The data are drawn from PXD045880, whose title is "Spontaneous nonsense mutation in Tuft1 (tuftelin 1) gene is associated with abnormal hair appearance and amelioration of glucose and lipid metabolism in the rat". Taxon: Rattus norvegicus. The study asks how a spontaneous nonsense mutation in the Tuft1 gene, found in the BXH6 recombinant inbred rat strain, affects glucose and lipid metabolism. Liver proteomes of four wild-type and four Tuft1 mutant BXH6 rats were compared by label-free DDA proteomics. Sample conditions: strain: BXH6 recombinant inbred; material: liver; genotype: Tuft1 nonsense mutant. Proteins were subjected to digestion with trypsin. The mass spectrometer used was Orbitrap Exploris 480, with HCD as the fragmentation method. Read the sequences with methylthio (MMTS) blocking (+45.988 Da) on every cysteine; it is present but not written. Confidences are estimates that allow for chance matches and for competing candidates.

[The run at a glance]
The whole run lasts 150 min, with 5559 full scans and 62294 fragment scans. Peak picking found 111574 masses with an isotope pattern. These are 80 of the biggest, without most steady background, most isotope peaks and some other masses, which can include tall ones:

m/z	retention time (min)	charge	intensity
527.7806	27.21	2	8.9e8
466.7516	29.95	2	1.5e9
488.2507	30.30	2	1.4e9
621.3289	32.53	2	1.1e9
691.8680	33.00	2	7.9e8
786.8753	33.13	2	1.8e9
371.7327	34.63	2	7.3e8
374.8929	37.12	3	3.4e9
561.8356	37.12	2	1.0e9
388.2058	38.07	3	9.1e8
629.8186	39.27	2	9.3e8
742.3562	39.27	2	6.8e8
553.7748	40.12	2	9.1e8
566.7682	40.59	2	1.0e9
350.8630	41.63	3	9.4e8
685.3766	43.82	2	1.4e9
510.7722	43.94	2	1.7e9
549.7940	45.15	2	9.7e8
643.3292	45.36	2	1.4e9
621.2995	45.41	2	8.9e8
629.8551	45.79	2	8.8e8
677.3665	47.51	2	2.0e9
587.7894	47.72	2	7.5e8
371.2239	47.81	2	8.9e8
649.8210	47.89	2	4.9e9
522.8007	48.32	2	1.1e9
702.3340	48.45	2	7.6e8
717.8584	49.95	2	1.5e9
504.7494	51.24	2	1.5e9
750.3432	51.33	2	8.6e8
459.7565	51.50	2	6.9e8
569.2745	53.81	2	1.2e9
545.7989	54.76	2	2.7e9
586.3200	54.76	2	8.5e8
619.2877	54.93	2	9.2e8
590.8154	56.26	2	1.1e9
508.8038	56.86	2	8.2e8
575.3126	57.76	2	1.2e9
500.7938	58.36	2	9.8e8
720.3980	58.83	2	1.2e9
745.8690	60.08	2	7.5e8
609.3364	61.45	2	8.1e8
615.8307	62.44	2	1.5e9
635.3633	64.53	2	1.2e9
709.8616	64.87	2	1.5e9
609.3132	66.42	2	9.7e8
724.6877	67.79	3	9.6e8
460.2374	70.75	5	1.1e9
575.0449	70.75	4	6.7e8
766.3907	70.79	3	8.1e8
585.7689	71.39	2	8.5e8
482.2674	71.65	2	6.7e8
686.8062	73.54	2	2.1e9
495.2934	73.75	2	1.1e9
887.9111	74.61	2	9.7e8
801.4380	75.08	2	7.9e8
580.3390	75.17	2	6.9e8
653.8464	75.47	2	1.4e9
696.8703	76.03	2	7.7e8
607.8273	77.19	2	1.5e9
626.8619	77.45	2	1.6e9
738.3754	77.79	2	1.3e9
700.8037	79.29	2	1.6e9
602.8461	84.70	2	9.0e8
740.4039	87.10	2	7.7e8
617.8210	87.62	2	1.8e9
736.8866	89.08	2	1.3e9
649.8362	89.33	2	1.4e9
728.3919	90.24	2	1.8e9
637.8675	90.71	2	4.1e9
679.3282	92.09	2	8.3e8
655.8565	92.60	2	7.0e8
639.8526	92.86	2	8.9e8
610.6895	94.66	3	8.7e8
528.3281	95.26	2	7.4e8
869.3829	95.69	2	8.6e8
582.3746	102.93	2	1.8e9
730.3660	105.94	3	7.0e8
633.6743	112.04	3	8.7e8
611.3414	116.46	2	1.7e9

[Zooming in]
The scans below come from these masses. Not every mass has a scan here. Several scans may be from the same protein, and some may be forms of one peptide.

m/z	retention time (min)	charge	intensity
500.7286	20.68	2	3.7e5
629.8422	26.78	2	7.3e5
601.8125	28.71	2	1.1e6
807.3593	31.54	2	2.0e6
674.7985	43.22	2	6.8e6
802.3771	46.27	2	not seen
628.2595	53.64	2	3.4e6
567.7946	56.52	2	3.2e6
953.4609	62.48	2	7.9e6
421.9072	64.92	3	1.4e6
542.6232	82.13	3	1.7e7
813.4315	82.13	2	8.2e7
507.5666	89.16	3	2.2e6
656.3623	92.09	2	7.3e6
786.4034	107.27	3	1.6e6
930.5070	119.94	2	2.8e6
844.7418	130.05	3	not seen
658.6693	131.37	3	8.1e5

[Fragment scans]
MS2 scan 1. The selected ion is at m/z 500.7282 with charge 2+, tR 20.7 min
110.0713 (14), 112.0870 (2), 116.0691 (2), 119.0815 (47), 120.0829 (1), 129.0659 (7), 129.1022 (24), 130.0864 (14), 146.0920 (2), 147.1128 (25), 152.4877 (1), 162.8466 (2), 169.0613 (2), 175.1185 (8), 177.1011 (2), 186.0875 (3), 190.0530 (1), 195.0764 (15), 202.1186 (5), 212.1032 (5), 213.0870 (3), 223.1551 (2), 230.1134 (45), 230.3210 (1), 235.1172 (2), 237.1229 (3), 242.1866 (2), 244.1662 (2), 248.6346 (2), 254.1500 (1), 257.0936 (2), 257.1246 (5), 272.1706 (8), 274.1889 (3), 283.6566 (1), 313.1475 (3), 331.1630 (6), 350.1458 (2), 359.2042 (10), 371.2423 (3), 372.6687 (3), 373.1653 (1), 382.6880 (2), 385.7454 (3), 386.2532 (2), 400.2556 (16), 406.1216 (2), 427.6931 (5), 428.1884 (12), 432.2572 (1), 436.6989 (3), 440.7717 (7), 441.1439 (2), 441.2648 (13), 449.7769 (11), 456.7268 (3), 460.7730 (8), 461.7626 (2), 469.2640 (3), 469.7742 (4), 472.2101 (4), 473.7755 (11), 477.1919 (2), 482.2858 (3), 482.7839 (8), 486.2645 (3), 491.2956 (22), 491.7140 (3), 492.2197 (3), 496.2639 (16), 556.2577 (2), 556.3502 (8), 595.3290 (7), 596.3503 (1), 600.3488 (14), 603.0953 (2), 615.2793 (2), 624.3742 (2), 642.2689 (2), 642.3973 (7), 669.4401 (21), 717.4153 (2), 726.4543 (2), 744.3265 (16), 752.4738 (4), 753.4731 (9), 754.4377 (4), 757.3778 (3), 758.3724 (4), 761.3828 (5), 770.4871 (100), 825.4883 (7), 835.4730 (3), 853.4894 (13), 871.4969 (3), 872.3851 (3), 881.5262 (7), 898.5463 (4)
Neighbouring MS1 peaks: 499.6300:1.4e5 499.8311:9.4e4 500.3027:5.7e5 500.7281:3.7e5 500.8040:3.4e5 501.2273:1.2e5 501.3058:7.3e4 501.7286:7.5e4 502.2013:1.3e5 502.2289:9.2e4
Ranked matches:
- GAQCVHSPR, confident
Protein: SKI2 subunit of superkiller complex (Skic2, A0ABK0KVJ4)
Fragment assignments: 175.1185 [y1], 272.1706 [y2], 359.2042 [y3], 496.2639 [y4], 248.6346 [y4(2+)], 595.3290 [y5], 744.3265 [y6], 372.6687 [y6(2+)], 872.3851 [y7], 436.6989 [y7(2+)], 472.2101 [y8(2+)], 129.0659 [b2], 257.1246 [b3], 406.1216 [b4], 427.6931 [y7-H2O(2+)], 428.1884 [y7-NH3(2+)], 491.7140 [prec-H2O(2+)], 110.0713 [immonium H], 112.0870 [immonium R-NH3], 492.2197 [prec-H2O(2+) M+1]

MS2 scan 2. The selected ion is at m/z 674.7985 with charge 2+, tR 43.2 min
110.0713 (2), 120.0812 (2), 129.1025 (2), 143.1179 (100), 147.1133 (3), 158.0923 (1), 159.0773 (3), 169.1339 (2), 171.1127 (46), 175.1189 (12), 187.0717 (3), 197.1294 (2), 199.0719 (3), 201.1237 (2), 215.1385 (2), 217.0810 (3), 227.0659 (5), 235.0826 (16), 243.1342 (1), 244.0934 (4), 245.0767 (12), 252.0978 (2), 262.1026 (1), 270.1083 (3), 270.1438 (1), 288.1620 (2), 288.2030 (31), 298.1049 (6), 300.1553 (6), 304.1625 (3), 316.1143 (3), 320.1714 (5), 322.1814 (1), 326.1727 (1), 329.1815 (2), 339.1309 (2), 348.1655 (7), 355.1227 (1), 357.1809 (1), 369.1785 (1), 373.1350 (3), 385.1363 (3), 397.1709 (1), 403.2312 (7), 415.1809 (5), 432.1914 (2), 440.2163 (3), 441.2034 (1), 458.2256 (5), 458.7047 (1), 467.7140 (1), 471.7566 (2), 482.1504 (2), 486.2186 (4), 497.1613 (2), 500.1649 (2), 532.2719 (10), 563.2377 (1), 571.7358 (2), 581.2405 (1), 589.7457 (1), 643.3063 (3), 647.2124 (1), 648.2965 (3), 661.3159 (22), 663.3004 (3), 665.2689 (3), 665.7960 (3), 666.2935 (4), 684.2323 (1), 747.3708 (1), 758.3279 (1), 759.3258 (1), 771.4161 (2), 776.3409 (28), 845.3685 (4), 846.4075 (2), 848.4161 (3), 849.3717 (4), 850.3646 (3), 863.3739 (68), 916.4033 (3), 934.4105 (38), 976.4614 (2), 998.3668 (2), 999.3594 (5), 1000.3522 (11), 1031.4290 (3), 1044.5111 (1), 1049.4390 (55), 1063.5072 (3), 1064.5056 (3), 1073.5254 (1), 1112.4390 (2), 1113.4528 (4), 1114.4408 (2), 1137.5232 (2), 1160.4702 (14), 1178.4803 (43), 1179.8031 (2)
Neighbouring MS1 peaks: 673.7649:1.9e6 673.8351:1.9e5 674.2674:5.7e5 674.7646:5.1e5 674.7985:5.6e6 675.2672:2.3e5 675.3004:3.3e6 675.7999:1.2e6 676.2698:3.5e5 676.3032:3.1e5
Ranked matches:
- GIEDASDEEDLR, confident
Protein: Protein kinase C and casein kinase substrate in neurons 3 (Pacsin3, A0A8I6AS02)
Fragment assignments: 175.1189 [y1], 288.2030 [y2], 403.2312 [y3], 532.2719 [y4], 661.3159 [y5], 776.3409 [y6], 863.3739 [y7], 432.1914 [y7(2+)], 934.4105 [y8], 467.7140 [y8(2+)], 1049.4390 [y9], 1178.4803 [y10], 589.7457 [y10(2+)], 171.1127 [b2], 300.1553 [b3], 415.1809 [b4], 486.2186 [b5], 158.0923 [y1-NH3], 643.3063 [y5-H2O], 758.3279 [y6-H2O], 845.3685 [y7-H2O], 916.4033 [y8-H2O], 458.7047 [y8-H2O(2+)], 1031.4290 [y9-H2O], 1160.4702 [y10-H2O], 397.1709 [b4-H2O], 143.1179 [a2], 458.2256 [a5], 665.7960 [prec-H2O(2+)], 159.0773 [int AS], 187.0717 [int DA], 215.1385 [int IE-CO], 217.0810 [int ED-CO], 227.0659 [int ED-H2O], 243.1342 [int IE], 245.0767 [int ED], 298.1049 [int EDA-H2O], 316.1143 [int EDA], 666.2935 [prec-H2O(2+) M+1]

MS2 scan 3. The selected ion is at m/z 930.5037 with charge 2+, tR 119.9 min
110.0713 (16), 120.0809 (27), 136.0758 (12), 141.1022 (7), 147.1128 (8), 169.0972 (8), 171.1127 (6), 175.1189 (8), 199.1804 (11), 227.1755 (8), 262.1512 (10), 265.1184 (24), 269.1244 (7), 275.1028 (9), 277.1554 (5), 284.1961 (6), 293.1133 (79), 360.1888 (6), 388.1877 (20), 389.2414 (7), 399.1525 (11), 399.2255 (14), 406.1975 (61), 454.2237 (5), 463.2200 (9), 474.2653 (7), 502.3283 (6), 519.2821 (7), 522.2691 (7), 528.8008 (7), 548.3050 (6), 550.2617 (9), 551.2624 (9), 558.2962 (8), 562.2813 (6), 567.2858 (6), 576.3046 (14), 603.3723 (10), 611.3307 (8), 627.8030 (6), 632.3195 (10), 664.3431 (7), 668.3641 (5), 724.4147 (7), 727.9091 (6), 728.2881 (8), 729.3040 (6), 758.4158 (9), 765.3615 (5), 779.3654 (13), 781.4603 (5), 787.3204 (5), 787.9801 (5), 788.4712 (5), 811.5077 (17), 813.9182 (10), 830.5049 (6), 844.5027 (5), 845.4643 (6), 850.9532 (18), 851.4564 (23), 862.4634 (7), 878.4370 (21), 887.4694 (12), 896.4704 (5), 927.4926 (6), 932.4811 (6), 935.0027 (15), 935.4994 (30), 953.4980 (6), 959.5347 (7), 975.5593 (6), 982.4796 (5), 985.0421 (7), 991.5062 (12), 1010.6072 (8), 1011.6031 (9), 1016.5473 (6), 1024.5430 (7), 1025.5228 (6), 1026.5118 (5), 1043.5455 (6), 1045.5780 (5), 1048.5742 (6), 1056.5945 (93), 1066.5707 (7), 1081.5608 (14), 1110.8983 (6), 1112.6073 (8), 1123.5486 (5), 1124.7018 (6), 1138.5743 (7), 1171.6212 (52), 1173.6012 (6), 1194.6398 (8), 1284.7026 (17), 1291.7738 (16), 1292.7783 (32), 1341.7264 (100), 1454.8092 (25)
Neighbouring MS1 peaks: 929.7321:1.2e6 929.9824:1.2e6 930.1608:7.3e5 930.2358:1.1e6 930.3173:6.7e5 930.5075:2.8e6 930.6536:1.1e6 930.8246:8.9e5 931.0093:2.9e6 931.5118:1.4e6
Ranked matches:
- EYLIGLDPENLTLLEK, confident
Protein: Peroxisomal carnitine O-octanoyltransferase (Crot, P11466)
Fragment assignments: 147.1128 [y1], 389.2414 [y3], 502.3283 [y4], 603.3723 [y5], 830.5049 [y7], 959.5347 [y8], 1056.5945 [y9], 528.8008 [y9(2+)], 1171.6212 [y10], 1284.7026 [y11], 1341.7264 [y12], 1454.8092 [y13], 727.9091 [y13(2+)], 293.1133 [b2], 406.1975 [b3], 519.2821 [b4], 576.3046 [b5], 275.1028 [b2-H2O], 388.1877 [b3-H2O], 558.2962 [b5-H2O], 265.1184 [a2], 548.3050 [a5], 171.1127 [int IG], 199.1804 [int LI-CO], 227.1755 [int LI], 277.1554 [int YL], 284.1961 [int LIG], 399.2255 [int IGLD], 668.3641 [int PENLTL], 136.0758 [immonium Y]

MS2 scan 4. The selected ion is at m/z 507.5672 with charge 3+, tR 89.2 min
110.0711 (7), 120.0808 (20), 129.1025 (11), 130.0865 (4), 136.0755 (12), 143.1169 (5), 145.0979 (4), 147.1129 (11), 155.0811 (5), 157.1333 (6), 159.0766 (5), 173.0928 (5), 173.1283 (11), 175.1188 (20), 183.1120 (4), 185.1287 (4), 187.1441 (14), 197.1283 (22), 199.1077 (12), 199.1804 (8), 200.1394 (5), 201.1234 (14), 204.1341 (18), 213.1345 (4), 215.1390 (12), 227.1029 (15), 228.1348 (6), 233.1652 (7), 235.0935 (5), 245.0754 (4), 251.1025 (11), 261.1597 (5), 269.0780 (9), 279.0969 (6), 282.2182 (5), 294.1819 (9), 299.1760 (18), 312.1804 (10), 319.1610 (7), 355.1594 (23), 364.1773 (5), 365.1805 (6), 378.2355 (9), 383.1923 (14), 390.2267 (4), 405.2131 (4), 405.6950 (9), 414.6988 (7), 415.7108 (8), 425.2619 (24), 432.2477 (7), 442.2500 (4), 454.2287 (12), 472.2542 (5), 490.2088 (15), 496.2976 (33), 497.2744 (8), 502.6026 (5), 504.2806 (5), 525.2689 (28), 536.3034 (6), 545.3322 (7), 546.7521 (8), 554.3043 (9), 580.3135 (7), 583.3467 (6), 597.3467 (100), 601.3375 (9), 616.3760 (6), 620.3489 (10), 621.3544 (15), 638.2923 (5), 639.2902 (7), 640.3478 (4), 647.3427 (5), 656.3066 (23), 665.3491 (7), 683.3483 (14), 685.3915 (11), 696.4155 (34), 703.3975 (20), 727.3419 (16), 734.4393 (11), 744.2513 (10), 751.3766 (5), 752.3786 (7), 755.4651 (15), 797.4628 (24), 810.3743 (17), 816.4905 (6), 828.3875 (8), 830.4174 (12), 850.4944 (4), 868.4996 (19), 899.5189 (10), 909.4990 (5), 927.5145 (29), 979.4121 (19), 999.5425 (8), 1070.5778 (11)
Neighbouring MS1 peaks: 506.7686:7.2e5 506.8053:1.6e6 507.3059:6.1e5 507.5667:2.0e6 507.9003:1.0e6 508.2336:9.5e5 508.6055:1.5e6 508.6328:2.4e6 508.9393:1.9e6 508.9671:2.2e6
Ranked matches:
- EDALICFEEHIR, confident
Protein: Pre-mRNA processing factor 40 homolog A (Prpf40a, A0A8I5ZVY5)
Fragment assignments: 175.1188 [y1], 425.2619 [y3], 213.1345 [y3(2+)], 554.3043 [y4], 683.3483 [y5], 830.4174 [y6], 415.7108 [y6(2+)], 979.4121 [y7], 490.2088 [y7(2+)], 546.7521 [y8(2+)], 245.0754 [b2], 110.0711 [immonium H], 120.0808 [immonium F]

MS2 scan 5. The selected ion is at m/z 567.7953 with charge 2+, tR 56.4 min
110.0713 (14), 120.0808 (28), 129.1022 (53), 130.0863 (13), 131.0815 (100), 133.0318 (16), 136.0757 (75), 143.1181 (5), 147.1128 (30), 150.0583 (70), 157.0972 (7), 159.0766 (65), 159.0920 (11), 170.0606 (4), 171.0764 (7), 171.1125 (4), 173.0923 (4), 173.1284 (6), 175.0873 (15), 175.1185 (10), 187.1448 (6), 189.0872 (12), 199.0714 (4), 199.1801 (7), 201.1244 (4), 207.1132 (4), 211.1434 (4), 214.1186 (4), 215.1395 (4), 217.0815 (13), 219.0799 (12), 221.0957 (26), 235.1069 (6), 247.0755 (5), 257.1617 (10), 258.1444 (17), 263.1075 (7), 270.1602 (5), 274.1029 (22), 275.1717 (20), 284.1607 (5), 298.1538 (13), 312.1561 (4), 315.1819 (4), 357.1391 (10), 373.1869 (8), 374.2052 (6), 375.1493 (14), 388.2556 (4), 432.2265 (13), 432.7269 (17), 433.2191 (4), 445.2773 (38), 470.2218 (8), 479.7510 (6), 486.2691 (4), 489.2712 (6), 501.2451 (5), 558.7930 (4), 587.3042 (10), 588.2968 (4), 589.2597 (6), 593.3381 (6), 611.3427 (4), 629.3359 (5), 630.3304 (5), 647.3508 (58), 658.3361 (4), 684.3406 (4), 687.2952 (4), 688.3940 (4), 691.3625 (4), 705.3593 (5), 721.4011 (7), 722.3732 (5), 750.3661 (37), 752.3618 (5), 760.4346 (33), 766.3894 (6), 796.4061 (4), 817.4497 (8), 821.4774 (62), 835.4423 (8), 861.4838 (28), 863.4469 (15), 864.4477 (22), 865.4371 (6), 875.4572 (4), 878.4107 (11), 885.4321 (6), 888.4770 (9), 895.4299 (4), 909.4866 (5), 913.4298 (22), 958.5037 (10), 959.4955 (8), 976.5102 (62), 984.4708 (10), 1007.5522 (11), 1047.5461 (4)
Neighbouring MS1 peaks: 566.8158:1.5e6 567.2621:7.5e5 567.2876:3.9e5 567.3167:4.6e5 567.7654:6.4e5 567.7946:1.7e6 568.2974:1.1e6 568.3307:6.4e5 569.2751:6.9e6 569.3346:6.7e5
Ranked matches:
- GTESISERQK, tentative
- GETSISERQK, doubtful
The order of two neighbouring residues is in doubt.
Fragment assignments for the leading candidate: 147.1128 [y1], 275.1717 [y2], 647.3508 [y5], 760.4346 [y6], 976.5102 [y8], 159.0766 [b2], 375.1493 [b4], 129.1022 [y1-H2O], 130.0863 [y1-NH3], 257.1617 [y2-H2O], 258.1444 [y2-NH3], 629.3359 [y5-H2O], 630.3304 [y5-NH3], 958.5037 [y8-H2O], 959.4955 [y8-NH3], 479.7510 [y8-H2O(2+)], 357.1391 [b4-H2O], 470.2218 [b5-H2O], 131.0815 [a2], 558.7930 [prec-H2O(2+)], 486.2691 [int ISER], 501.2451 [int SERQ]

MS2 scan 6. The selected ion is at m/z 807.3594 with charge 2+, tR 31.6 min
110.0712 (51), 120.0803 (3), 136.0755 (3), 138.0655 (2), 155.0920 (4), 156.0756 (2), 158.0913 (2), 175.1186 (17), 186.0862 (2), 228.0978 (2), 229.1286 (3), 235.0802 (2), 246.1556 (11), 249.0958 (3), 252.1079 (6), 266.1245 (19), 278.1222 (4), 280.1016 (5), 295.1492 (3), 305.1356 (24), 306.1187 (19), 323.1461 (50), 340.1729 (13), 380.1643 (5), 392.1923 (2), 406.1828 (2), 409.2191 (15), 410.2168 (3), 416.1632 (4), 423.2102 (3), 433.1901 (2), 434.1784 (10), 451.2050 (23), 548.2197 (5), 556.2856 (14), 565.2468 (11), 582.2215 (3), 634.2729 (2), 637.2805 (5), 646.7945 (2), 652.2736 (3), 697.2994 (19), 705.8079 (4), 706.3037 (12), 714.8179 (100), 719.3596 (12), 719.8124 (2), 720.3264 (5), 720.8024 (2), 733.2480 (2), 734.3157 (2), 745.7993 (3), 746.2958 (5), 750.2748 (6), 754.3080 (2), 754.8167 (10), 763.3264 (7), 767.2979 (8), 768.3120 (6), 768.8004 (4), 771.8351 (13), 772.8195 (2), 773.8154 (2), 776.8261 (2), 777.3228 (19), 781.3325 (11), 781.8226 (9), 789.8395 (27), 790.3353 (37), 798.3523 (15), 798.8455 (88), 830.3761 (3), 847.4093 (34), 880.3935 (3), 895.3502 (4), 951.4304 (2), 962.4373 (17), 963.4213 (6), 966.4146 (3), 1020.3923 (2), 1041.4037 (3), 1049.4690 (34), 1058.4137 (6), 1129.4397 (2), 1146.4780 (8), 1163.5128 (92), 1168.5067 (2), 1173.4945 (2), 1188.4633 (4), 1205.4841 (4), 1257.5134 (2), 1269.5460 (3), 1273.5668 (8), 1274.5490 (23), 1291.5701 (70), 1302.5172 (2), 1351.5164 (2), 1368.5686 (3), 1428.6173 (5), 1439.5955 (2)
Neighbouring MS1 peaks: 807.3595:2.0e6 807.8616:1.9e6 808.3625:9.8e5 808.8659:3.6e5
Ranked matches:
- ANHQNSDQYFYAR, confident
Protein: Hermansky-Pudlak syndrome 5 protein homolog (Saa4, Q7TMC3)
Fragment assignments: 175.1186 [y1], 246.1556 [y2], 409.2191 [y3], 556.2856 [y4], 719.3596 [y5], 847.4093 [y6], 962.4373 [y7], 1049.4690 [y8], 1163.5128 [y9], 1291.5701 [y10], 1428.6173 [y11], 714.8179 [y11(2+)], 771.8351 [y12(2+)], 186.0862 [b2], 323.1461 [b3], 451.2050 [b4], 565.2468 [b5], 652.2736 [b6], 767.2979 [b7], 895.3502 [b8], 1058.4137 [b9], 1205.4841 [b10], 1368.5686 [b11], 1439.5955 [b12], 229.1286 [y2-NH3], 392.1923 [y3-NH3], 830.3761 [y6-NH3], 1146.4780 [y9-NH3], 1273.5668 [y10-H2O], 1274.5490 [y10-NH3], 637.2805 [y10-H2O(2+)], 705.8079 [y11-H2O(2+)], 706.3037 [y11-NH3(2+)], 763.3264 [y12-NH3(2+)], 305.1356 [b3-H2O], 306.1187 [b3-NH3], 433.1901 [b4-H2O], 434.1784 [b4-NH3], 548.2197 [b5-NH3], 634.2729 [b6-H2O], 750.2748 [b7-NH3], 1041.4037 [b9-NH3], 1188.4633 [b10-NH3], 1351.5164 [b11-NH3], 158.0913 [a2], 295.1492 [a3], 423.2102 [a4], 798.3523 [prec-H2O(2+)], 798.8455 [prec-NH3(2+)], 252.1079 [int NH], 266.1245 [int HQ], 380.1643 [int NHQ], 110.0712 [immonium H], 120.0803 [immonium F], 136.0755 [immonium Y]

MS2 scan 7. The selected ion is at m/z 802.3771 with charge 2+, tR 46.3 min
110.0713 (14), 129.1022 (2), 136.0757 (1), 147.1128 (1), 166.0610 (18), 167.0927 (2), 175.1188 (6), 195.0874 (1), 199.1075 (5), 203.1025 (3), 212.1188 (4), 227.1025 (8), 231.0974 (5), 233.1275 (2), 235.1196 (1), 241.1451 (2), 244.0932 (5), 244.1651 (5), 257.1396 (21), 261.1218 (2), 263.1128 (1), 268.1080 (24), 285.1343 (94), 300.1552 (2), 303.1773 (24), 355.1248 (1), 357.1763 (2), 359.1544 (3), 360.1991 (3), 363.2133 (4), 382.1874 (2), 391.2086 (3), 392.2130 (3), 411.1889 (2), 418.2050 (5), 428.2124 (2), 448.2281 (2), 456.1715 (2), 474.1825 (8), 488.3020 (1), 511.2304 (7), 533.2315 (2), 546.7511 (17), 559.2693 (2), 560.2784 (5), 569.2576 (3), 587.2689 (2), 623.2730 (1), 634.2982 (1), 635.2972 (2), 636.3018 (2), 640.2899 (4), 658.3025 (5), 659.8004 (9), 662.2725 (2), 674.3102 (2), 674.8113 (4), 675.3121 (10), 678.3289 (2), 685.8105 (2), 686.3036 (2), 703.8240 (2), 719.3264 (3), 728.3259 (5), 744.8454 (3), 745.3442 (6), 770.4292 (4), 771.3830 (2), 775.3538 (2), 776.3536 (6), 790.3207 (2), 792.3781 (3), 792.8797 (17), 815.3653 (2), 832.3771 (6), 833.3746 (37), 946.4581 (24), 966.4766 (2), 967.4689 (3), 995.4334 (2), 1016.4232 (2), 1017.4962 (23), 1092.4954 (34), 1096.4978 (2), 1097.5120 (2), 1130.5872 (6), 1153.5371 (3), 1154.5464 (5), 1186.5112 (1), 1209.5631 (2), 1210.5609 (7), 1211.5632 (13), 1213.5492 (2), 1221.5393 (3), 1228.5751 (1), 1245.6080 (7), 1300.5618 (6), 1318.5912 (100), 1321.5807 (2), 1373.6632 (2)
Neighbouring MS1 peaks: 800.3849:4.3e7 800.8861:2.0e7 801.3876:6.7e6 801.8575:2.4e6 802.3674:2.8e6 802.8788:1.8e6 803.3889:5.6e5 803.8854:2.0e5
Ranked matches:
- TEQDLALGTDAEGQR, fairly confident
Protein: Syntaxin binding protein 3 (Stxbp3, Q99PV2)
Fragment assignments: 175.1188 [y1], 303.1773 [y2], 360.1991 [y3], 560.2784 [y5], 675.3121 [y6], 776.3536 [y7], 833.3746 [y8], 946.4581 [y9], 1017.4962 [y10], 1130.5872 [y11], 1245.6080 [y12], 1373.6632 [y13], 231.0974 [b2], 359.1544 [b3], 474.1825 [b4], 587.2689 [b5], 658.3025 [b6], 771.3830 [b7], 815.3653 [y8-H2O], 1228.5751 [y12-NH3], 678.3289 [y13-H2O(2+)], 456.1715 [b4-H2O], 569.2576 [b5-H2O], 640.2899 [b6-H2O], 1097.5120 [b11-H2O], 203.1025 [a2], 559.2693 [a5], 300.1552 [int DLA], 357.1763 [int QDL], 428.2124 [int QDLA]

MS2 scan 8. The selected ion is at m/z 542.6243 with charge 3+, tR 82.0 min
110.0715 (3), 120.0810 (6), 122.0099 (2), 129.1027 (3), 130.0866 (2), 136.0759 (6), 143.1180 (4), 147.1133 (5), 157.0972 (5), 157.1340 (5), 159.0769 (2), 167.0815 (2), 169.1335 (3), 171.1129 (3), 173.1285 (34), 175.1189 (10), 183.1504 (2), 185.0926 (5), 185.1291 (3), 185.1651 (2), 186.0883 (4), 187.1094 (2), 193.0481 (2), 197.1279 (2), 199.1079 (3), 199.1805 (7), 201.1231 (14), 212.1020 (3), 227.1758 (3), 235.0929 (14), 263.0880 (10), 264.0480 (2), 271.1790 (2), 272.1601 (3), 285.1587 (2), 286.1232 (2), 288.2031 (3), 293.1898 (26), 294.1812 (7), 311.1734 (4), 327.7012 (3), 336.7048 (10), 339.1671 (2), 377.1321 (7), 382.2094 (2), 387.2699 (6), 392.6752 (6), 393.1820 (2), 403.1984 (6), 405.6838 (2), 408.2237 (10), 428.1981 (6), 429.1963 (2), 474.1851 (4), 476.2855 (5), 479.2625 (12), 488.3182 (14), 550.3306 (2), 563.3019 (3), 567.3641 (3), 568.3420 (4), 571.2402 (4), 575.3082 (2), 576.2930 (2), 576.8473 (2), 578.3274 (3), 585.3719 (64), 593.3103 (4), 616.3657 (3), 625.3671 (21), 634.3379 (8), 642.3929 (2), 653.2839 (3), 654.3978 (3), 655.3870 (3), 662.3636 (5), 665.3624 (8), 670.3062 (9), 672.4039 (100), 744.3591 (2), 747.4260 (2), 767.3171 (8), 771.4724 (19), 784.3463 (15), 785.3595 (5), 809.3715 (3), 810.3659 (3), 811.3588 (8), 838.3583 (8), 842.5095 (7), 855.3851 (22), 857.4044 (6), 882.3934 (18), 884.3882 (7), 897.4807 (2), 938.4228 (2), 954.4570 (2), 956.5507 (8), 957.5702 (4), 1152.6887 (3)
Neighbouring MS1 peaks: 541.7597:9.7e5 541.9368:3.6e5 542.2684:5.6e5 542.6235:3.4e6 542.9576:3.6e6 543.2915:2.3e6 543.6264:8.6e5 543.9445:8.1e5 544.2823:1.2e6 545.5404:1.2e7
Ranked matches:
- LCNPPVNAVSPTVIR, confident
Protein: Peroxisomal bifunctional enzyme (Ehhadh, P07896)
Fragment assignments: 175.1189 [y1], 288.2031 [y2], 387.2699 [y3], 488.3182 [y4], 585.3719 [y5], 293.1898 [y5(2+)], 672.4039 [y6], 336.7048 [y6(2+)], 771.4724 [y7], 842.5095 [y8], 956.5507 [y9], 576.8473 [y11(2+)], 625.3671 [y12(2+)], 263.0880 [b2], 377.1321 [b3], 474.1851 [b4], 571.2402 [b5], 670.3062 [b6], 784.3463 [b7], 855.3851 [b8], 954.4570 [b9], 271.1790 [y2-NH3], 567.3641 [y5-H2O], 568.3420 [y5-NH3], 654.3978 [y6-H2O], 327.7012 [y6-H2O(2+)], 616.3657 [y12-H2O(2+)], 653.2839 [b6-NH3], 767.3171 [b7-NH3], 838.3583 [b8-NH3], 235.0929 [a2], 143.1180 [int AV-CO], 157.0972 [int SP-CO], 167.0815 [int SP-H2O], 169.1335 [int PV-CO], 171.1129 [int AV], 173.1285 [int TV-CO], 185.0926 [int SP], 186.0883 [int NA], 187.1094 [int VS], 197.1279 [int PV], 199.1079 [int PT], 201.1231 [int TV], 212.1020 [int NP], 264.0480 [int CN], 294.1812 [int PPV], 311.1734 [int PVN], 382.2094 [int PVNA], 408.2237 [int NPPV], 479.2625 [int PPVNA], 578.3274 [int PPVNAV]

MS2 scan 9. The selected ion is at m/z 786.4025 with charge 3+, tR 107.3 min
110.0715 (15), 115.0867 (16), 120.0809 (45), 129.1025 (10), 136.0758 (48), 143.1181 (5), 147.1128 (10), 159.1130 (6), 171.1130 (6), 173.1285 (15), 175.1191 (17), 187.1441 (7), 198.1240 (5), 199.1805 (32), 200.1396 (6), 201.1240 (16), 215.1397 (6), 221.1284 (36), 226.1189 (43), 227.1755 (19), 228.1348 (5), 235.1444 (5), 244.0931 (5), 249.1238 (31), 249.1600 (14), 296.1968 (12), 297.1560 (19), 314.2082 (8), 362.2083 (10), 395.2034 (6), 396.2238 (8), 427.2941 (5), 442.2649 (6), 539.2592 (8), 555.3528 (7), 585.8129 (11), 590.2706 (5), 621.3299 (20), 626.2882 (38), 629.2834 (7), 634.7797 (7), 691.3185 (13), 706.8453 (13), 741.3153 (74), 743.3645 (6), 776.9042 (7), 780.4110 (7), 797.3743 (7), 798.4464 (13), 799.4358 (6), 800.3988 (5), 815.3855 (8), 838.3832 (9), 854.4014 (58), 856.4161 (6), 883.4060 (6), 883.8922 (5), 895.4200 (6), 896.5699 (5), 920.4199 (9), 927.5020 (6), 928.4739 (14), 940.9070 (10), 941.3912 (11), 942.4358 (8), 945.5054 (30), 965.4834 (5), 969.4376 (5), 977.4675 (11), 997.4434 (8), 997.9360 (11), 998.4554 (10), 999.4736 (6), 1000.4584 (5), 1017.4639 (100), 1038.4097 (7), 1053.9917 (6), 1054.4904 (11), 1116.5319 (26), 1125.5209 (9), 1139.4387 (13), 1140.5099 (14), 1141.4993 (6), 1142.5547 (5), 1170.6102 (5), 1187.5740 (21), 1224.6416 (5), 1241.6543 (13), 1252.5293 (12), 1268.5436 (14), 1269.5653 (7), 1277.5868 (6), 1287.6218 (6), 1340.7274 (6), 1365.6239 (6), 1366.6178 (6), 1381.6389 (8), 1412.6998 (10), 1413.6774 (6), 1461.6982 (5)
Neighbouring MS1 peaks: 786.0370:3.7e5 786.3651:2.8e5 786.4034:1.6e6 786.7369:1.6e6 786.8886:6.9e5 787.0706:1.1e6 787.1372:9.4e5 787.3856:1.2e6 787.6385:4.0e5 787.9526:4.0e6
Ranked matches:
- ISLLQNEFPQAVYIDSYNSR, confident
Protein: NADH dehydrogenase [ubiquinone] 1 alpha subcomplex assembly factor 3 (Ndufaf3, O08776)
Fragment assignments: 175.1191 [y1], 539.2592 [y4], 626.2882 [y5], 741.3153 [y6], 854.4014 [y7], 1017.4639 [y8], 1116.5319 [y9], 1187.5740 [y10], 1412.6998 [y12], 706.8453 [y12(2+)], 201.1240 [b2], 314.2082 [b3], 427.2941 [b4], 555.3528 [b5], 798.4464 [b7], 945.5054 [b8], 1170.6102 [b10], 1241.6543 [b11], 1340.7274 [b12], 296.1968 [b3-H2O], 927.5020 [b8-H2O], 928.4739 [b8-NH3], 1224.6416 [b11-NH3], 173.1285 [a2], 143.1181 [int AV-CO], 171.1130 [int AV], 198.1240 [int PQ-CO], 199.1805 [int LL-CO], 226.1189 [int PQ], 227.1755 [int LL], 244.0931 [int NE], 297.1560 [int PQA], 396.2238 [int PQAV], 442.2649 [int SLLQ], 120.0809 [immonium F], 136.0758 [immonium Y]

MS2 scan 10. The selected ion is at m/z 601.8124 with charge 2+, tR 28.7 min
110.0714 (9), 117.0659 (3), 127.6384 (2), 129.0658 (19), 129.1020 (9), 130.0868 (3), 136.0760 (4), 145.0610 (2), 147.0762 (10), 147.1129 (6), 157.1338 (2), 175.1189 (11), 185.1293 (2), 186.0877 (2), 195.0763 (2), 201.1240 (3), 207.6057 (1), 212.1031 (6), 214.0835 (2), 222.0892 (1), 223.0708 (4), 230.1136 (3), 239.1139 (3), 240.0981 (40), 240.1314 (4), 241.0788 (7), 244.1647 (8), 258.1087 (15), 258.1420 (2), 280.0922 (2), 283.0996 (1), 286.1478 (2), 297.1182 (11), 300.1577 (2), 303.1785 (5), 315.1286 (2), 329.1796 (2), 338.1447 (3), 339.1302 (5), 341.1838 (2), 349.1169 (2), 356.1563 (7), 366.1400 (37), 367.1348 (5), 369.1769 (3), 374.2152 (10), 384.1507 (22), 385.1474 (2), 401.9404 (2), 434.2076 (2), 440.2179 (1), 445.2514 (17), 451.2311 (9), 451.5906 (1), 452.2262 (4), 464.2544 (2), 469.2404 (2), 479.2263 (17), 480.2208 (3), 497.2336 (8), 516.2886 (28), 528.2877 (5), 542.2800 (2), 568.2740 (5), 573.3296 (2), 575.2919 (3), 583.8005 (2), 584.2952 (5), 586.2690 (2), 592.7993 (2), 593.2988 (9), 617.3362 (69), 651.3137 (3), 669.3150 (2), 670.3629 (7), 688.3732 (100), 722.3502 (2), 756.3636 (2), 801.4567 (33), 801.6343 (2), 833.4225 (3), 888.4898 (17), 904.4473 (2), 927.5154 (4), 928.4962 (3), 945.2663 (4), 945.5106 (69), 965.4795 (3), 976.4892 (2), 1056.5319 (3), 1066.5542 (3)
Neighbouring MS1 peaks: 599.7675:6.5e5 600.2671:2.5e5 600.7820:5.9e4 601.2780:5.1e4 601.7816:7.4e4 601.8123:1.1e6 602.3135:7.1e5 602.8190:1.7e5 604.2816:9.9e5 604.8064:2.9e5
Ranked matches:
- EQGSLATAAAQR, confident
Protein: Huntingtin interacting protein 1 (Hip1, A0ABK0LGQ7)
Fragment assignments: 175.1189 [y1], 303.1785 [y2], 374.2152 [y3], 445.2514 [y4], 516.2886 [y5], 617.3362 [y6], 688.3732 [y7], 801.4567 [y8], 888.4898 [y9], 945.5106 [y10], 258.1087 [b2], 315.1286 [b3], 286.1478 [y2-NH3], 670.3629 [y7-H2O], 464.2544 [y10-H2O(2+)], 528.2877 [y11-H2O(2+)], 240.0981 [b2-H2O], 241.0788 [b2-NH3], 297.1182 [b3-H2O], 384.1507 [b4-H2O], 497.2336 [b5-H2O], 568.2740 [b6-H2O], 669.3150 [b7-H2O], 230.1136 [a2], 592.7993 [prec-H2O(2+)], 593.2988 [prec-NH3(2+)], 117.0659 [int GS-CO], 145.0610 [int GS], 157.1338 [int LA-CO], 185.1293 [int LA], 186.0877 [int QG], 201.1240 [int SL], 329.1796 [int GSLA]

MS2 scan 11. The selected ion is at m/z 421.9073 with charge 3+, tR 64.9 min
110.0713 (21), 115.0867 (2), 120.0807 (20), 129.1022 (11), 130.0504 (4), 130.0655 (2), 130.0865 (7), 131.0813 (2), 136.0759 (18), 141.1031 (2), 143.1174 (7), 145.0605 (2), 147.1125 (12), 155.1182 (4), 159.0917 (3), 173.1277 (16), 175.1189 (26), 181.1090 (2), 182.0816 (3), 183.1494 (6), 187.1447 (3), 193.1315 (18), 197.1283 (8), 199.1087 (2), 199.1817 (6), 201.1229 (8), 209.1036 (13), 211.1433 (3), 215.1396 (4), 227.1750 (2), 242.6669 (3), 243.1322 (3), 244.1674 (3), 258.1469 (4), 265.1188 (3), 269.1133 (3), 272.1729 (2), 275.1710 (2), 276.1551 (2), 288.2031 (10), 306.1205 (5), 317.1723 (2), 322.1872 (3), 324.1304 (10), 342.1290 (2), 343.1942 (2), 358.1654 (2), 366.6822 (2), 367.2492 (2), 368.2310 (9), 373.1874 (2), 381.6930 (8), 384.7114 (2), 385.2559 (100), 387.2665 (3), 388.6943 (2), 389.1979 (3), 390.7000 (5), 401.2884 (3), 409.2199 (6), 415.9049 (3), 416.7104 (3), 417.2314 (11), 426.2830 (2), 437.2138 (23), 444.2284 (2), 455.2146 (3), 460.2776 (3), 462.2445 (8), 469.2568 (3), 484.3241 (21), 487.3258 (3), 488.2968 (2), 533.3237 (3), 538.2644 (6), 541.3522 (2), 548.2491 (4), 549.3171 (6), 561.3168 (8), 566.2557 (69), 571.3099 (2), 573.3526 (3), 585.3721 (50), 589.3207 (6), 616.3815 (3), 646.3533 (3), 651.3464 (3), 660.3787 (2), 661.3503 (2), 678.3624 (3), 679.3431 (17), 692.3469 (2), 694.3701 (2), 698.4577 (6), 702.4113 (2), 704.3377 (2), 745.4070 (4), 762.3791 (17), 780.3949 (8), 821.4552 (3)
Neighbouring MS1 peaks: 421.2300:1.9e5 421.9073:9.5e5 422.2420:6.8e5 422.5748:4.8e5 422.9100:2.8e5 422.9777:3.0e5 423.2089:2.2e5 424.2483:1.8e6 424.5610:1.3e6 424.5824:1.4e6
Ranked matches:
- HADLEITVPIR, confident
Protein: Phosphoinositide-3-kinase adaptor protein 1 (Pik3ap1, F1M784)
Fragment assignments: 175.1189 [y1], 288.2031 [y2], 385.2559 [y3], 193.1315 [y3(2+)], 484.3241 [y4], 242.6669 [y4(2+)], 585.3721 [y5], 698.4577 [y6], 209.1036 [b2], 324.1304 [b3], 437.2138 [b4], 566.2557 [b5], 679.3431 [b6], 780.3949 [b7], 390.7000 [b7(2+)], 368.2310 [y3-NH3], 306.1205 [b3-H2O], 548.2491 [b5-H2O], 762.3791 [b7-H2O], 381.6930 [b7-H2O(2+)], 181.1090 [a2], 409.2199 [a4], 538.2644 [a5], 651.3464 [a6], 415.9049 [prec-H2O(3+)], 173.1277 [int TV-CO], 183.1494 [int PI-CO], 187.1447 [int IT-CO], 197.1283 [int VP], 201.1229 [int TV], 211.1433 [int PI], 215.1396 [int IT], 243.1322 [int LE], 110.0713 [immonium H]

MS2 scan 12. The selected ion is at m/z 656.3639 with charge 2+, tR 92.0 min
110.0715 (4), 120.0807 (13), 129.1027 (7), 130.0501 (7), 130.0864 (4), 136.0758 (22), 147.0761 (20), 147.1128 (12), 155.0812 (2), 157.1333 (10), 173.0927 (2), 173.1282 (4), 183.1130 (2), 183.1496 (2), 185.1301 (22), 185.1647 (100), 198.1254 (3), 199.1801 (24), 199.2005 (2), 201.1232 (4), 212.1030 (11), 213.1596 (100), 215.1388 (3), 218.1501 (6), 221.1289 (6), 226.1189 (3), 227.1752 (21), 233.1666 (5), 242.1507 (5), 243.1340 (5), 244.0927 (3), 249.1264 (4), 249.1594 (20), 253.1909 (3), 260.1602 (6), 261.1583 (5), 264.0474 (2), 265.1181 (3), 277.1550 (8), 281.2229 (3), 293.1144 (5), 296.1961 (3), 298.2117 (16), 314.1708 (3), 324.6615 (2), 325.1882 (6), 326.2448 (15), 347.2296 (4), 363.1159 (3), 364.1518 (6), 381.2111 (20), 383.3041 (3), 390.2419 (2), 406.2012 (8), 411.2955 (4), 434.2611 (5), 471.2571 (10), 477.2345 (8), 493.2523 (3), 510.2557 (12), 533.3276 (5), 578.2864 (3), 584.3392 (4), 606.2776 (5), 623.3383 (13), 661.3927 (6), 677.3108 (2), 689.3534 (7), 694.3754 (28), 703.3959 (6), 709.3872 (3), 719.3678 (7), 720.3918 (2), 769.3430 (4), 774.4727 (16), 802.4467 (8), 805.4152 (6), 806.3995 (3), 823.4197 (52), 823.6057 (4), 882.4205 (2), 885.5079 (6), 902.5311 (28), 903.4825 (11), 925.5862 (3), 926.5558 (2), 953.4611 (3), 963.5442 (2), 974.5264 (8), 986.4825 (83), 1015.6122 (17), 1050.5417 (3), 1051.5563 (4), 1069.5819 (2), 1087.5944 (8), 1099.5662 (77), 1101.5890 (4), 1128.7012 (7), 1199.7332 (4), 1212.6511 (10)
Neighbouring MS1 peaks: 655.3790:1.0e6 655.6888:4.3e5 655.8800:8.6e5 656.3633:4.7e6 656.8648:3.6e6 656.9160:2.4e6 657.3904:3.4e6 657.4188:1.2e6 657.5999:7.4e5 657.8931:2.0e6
Ranked matches:
- VLLYEALEYAK, confident
Protein: Regulator of microtubule dynamics protein 1 (Rmdn1, Q4G069)
Fragment assignments: 147.1128 [y1], 218.1501 [y2], 381.2111 [y3], 510.2557 [y4], 623.3383 [y5], 694.3754 [y6], 823.4197 [y7], 986.4825 [y8], 1099.5662 [y9], 1212.6511 [y10], 213.1596 [b2], 326.2448 [b3], 129.1027 [y1-H2O], 130.0864 [y1-NH3], 201.1232 [y2-NH3], 805.4152 [y7-H2O], 806.3995 [y7-NH3], 185.1647 [a2], 199.1801 [int LL-CO], 215.1388 [int LE-CO], 227.1752 [int LL], 243.1340 [int LE], 249.1594 [int LY-CO], 265.1181 [int YE-CO], 277.1550 [int LY], 293.1144 [int YE], 314.1708 [int EAL], 364.1518 [int YEA], 390.2419 [int LLY], 477.2345 [int LYEA], 136.0758 [immonium Y]
Likely co-fragmented peptide: LALIQLQVSSIK [z=2] - 185.1301 [b2], 298.2117 [b3], 347.2296 [y3], 411.2955 [b4], 434.2611 [y4], 533.3276 [y5], 774.4727 [y7], 902.5311 [y8], 1015.6122 [y9], 1128.7012 [y10], 1199.7332 [y11]

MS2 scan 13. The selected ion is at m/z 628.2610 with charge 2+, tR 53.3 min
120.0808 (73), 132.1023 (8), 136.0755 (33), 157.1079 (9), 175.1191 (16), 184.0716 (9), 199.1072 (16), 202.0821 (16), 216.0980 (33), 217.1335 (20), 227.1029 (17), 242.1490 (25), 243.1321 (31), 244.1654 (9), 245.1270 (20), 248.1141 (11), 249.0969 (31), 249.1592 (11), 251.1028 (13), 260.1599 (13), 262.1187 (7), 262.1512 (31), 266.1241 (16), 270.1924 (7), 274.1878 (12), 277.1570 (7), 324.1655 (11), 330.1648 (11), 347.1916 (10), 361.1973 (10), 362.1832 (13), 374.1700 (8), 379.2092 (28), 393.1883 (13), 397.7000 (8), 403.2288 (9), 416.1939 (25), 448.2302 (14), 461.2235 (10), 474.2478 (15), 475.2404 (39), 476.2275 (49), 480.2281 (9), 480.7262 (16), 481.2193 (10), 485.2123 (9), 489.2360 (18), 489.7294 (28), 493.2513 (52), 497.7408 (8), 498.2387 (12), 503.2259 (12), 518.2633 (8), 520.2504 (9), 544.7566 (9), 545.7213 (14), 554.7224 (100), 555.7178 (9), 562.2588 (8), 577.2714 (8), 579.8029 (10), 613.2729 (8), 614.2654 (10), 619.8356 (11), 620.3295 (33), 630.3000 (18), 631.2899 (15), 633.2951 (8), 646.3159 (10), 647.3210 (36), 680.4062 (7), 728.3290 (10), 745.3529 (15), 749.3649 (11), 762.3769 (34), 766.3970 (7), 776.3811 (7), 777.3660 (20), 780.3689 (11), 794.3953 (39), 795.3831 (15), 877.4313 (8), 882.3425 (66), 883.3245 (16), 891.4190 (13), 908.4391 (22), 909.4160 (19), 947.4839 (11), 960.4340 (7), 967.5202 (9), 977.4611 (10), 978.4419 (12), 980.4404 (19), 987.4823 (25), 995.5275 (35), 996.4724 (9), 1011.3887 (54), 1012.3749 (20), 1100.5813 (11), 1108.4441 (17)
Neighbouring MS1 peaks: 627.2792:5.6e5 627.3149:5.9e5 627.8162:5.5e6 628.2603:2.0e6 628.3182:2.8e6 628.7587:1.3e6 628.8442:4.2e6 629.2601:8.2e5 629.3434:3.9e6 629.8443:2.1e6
Ranked matches:
- FPESCQDEVR, confident
Protein: Clustered mitochondria protein homolog (Cluh, A0A0U1RRV5)
Fragment assignments: 175.1191 [y1], 274.1878 [y2], 403.2288 [y3], 518.2633 [y4], 646.3159 [y5], 882.3425 [y7], 1011.3887 [y8], 1108.4441 [y9], 554.7224 [y9(2+)], 245.1270 [b2], 374.1700 [b3], 157.1079 [y1-H2O], 545.7213 [y9-H2O(2+)], 217.1335 [a2], 120.0808 [immonium F]
Likely co-fragmented peptide: QHLNPGFNSQL [z=2] - 132.1023 [y1], 260.1599 [y2], 266.1241 [b2], 347.1916 [y3], 379.2092 [b3], 493.2513 [b4], 762.3769 [y7], 794.3953 [b7], 908.4391 [b8]

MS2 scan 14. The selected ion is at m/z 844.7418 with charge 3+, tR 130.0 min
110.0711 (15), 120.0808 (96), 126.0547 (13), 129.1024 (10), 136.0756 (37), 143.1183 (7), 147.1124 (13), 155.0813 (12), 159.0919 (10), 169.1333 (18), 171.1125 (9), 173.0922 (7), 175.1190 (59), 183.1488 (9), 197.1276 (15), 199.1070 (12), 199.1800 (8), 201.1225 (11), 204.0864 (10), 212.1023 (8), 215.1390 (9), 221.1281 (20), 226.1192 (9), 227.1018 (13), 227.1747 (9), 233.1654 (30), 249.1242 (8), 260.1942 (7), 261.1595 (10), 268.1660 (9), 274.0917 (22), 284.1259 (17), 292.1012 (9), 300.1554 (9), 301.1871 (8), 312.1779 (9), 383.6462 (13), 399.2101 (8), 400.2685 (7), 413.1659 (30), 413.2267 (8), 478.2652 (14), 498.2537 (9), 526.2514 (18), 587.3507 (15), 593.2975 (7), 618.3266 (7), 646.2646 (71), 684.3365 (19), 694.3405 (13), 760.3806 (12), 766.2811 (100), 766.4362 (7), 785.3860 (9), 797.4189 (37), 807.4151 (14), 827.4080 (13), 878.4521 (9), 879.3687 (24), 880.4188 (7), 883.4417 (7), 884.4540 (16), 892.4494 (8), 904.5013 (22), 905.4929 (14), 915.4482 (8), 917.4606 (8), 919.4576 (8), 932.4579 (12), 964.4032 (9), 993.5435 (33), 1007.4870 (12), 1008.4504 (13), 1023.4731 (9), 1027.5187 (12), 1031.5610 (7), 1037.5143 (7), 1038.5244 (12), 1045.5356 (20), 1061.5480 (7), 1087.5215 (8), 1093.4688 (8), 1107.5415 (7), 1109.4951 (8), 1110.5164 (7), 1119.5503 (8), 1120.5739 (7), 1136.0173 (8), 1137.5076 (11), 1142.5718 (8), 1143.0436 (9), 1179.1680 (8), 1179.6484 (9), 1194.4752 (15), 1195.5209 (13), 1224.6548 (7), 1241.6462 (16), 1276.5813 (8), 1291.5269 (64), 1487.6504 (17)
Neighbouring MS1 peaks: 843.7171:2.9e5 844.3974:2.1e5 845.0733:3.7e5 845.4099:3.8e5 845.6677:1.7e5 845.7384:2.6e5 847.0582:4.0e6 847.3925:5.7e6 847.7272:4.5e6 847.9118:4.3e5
Ranked matches:
- TFPPDLNFLPVPGEELPEECSR, fairly confident
Protein: Clustered mitochondria protein homolog (Cluh, A0A0U1RRV5)
Fragment assignments: 175.1190 [y1], 766.2811 [y6], 383.6462 [y6(2+)], 879.3687 [y7], 1194.4752 [y10], 1291.5269 [y11], 646.2646 [y11(2+)], 1487.6504 [y13], 249.1242 [b2], 785.3860 [b7], 932.4579 [b8], 1045.5356 [b9], 1142.5718 [b10], 1241.6462 [b11], 1027.5187 [b9-H2O], 221.1281 [a2], 284.1259 [int PGE], 413.1659 [int PGEE], 526.2514 [int PGEEL], 684.3365 [int PPDLNF], 120.0808 [immonium F]

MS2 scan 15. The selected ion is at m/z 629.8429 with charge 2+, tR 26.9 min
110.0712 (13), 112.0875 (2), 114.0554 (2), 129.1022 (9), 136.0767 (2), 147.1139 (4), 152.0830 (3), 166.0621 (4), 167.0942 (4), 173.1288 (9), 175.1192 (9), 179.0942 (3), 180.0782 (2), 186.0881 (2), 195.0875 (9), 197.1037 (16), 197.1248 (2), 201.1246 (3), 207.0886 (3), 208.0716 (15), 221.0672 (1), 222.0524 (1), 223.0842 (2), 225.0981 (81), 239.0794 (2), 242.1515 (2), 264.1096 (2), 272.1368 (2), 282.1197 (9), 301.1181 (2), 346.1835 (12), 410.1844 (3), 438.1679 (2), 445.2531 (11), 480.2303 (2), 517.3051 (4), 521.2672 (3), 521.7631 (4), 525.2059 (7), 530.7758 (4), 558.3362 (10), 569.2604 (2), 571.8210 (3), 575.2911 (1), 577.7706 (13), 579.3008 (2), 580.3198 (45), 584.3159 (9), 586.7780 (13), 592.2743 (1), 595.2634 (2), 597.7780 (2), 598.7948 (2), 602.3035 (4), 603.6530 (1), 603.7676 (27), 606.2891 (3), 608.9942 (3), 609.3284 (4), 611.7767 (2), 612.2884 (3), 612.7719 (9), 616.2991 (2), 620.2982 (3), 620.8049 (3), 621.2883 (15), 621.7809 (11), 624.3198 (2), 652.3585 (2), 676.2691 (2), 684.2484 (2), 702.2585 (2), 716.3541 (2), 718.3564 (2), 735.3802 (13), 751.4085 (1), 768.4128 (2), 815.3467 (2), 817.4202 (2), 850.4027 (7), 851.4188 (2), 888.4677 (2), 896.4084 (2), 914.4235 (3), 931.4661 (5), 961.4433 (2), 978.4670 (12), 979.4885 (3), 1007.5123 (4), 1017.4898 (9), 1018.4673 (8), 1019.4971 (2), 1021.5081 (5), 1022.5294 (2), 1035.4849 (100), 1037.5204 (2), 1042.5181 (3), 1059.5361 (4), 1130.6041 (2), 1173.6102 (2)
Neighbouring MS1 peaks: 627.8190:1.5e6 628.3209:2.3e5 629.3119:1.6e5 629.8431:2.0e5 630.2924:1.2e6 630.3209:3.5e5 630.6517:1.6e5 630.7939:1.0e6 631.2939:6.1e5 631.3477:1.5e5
Ranked matches:
- KLEAELQSNAR, fairly confident
Protein: N-myc (and STAT) interactor (Nmi, A0ABK0L347)
Fragment assignments: 175.1192 [y1], 575.2911 [y5], 817.4202 [y7], 888.4677 [y8], 1017.4898 [y9], 112.0875 [immonium R-NH3]

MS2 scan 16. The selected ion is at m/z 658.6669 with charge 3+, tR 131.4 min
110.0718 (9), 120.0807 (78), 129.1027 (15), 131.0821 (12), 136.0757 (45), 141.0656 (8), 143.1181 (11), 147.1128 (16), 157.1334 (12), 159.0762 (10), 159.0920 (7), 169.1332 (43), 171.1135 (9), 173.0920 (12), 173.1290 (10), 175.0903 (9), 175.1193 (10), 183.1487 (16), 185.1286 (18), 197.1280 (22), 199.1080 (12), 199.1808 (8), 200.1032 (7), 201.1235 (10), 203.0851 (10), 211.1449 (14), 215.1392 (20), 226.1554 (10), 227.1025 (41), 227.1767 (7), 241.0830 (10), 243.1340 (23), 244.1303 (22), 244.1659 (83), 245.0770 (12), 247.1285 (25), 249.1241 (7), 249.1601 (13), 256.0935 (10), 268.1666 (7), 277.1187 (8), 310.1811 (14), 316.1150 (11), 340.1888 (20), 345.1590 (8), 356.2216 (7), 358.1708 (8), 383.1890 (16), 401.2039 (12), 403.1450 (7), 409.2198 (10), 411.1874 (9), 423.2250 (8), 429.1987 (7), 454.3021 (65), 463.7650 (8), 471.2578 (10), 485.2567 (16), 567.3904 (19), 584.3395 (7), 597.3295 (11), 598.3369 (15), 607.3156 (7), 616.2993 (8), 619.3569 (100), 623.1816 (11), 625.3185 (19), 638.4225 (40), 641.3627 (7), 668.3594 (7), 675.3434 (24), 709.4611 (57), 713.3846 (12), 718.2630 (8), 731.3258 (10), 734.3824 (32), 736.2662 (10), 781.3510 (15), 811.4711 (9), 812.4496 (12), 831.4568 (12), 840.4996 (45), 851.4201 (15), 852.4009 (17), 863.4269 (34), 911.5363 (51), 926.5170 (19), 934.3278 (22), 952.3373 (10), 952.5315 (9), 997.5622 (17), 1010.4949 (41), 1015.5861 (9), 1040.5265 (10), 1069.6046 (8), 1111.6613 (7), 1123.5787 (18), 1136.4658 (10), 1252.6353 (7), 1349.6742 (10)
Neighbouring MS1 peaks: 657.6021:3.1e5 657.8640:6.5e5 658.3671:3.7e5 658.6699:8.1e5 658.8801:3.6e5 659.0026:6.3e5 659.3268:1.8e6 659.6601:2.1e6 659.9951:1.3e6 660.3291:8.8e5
Ranked matches:
- EEGLPVPELFEDPLFSR, confident
Protein: Peroxisomal carnitine O-octanoyltransferase (Crot, P11466)
Fragment assignments: 175.1193 [y1], 409.2198 [y3], 619.3569 [y5], 310.1811 [y5(2+)], 734.3824 [y6], 863.4269 [y7], 1010.4949 [y8], 1123.5787 [y9], 1349.6742 [y11], 675.3434 [y11(2+)], 316.1150 [b3], 429.1987 [b4], 625.3185 [b6], 851.4201 [b8], 241.0830 [b2-H2O], 411.1874 [b4-H2O], 401.2039 [a4], 268.1666 [int GLP], 340.1888 [int PEL], 423.2250 [int PVPE], 616.2993 [int PELFE], 731.3258 [int PELFED], 120.0807 [immonium F]
Likely co-fragmented peptide: GTDECAIESIAMAAIPIPK [z=3] - 147.1128 [y1], 159.0762 [b2], 244.1659 [y2], 403.1450 [b4], 454.3021 [y4], 567.3904 [y5], 623.1816 [b6], 638.4225 [y6], 709.4611 [y7], 736.2662 [b7], 840.4996 [y8], 911.5363 [y9], 952.3373 [b9], 1111.6613 [y11], 1136.4658 [b11]

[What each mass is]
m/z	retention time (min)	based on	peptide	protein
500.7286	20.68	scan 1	GAQCVHSPR	Skic2
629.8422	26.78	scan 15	KLEAELQSNAR	Nmi
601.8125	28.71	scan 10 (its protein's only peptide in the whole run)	EQGSLATAAAQR	Hip1 (rests on one peptide)
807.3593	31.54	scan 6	ANHQNSDQYFYAR	Saa4
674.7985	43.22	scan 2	GIEDASDEEDLR	Pacsin3
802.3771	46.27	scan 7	TEQDLALGTDAEGQR	Stxbp3
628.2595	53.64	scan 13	FPESCQDEVR	Cluh
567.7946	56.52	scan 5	GTESISERQK (only a guess)	-
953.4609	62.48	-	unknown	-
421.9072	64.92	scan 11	HADLEITVPIR	Pik3ap1
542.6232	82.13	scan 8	LCNPPVNAVSPTVIR	Ehhadh
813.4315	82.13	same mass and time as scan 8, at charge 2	LCNPPVNAVSPTVIR	Ehhadh
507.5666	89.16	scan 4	EDALICFEEHIR	Prpf40a
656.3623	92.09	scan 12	VLLYEALEYAK	Rmdn1
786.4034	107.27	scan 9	ISLLQNEFPQAVYIDSYNSR	Ndufaf3
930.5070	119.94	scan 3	EYLIGLDPENLTLLEK	Crot
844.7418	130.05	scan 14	TFPPDLNFLPVPGEELPEECSR	Cluh
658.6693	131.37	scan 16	EEGLPVPELFEDPLFSR	Crot

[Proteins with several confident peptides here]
- Scans 3 and 16: 2 peptides of Peroxisomal carnitine O-octanoyltransferase (Crot, P11466). These scans cover residues 253-268 and 516-532 of its 612 residues.
- Scans 13 and 14: 2 peptides of Clustered mitochondria protein homolog (Cluh, A0A0U1RRV5). These scans cover residues 607-628 and 768-777 of its 1349 residues.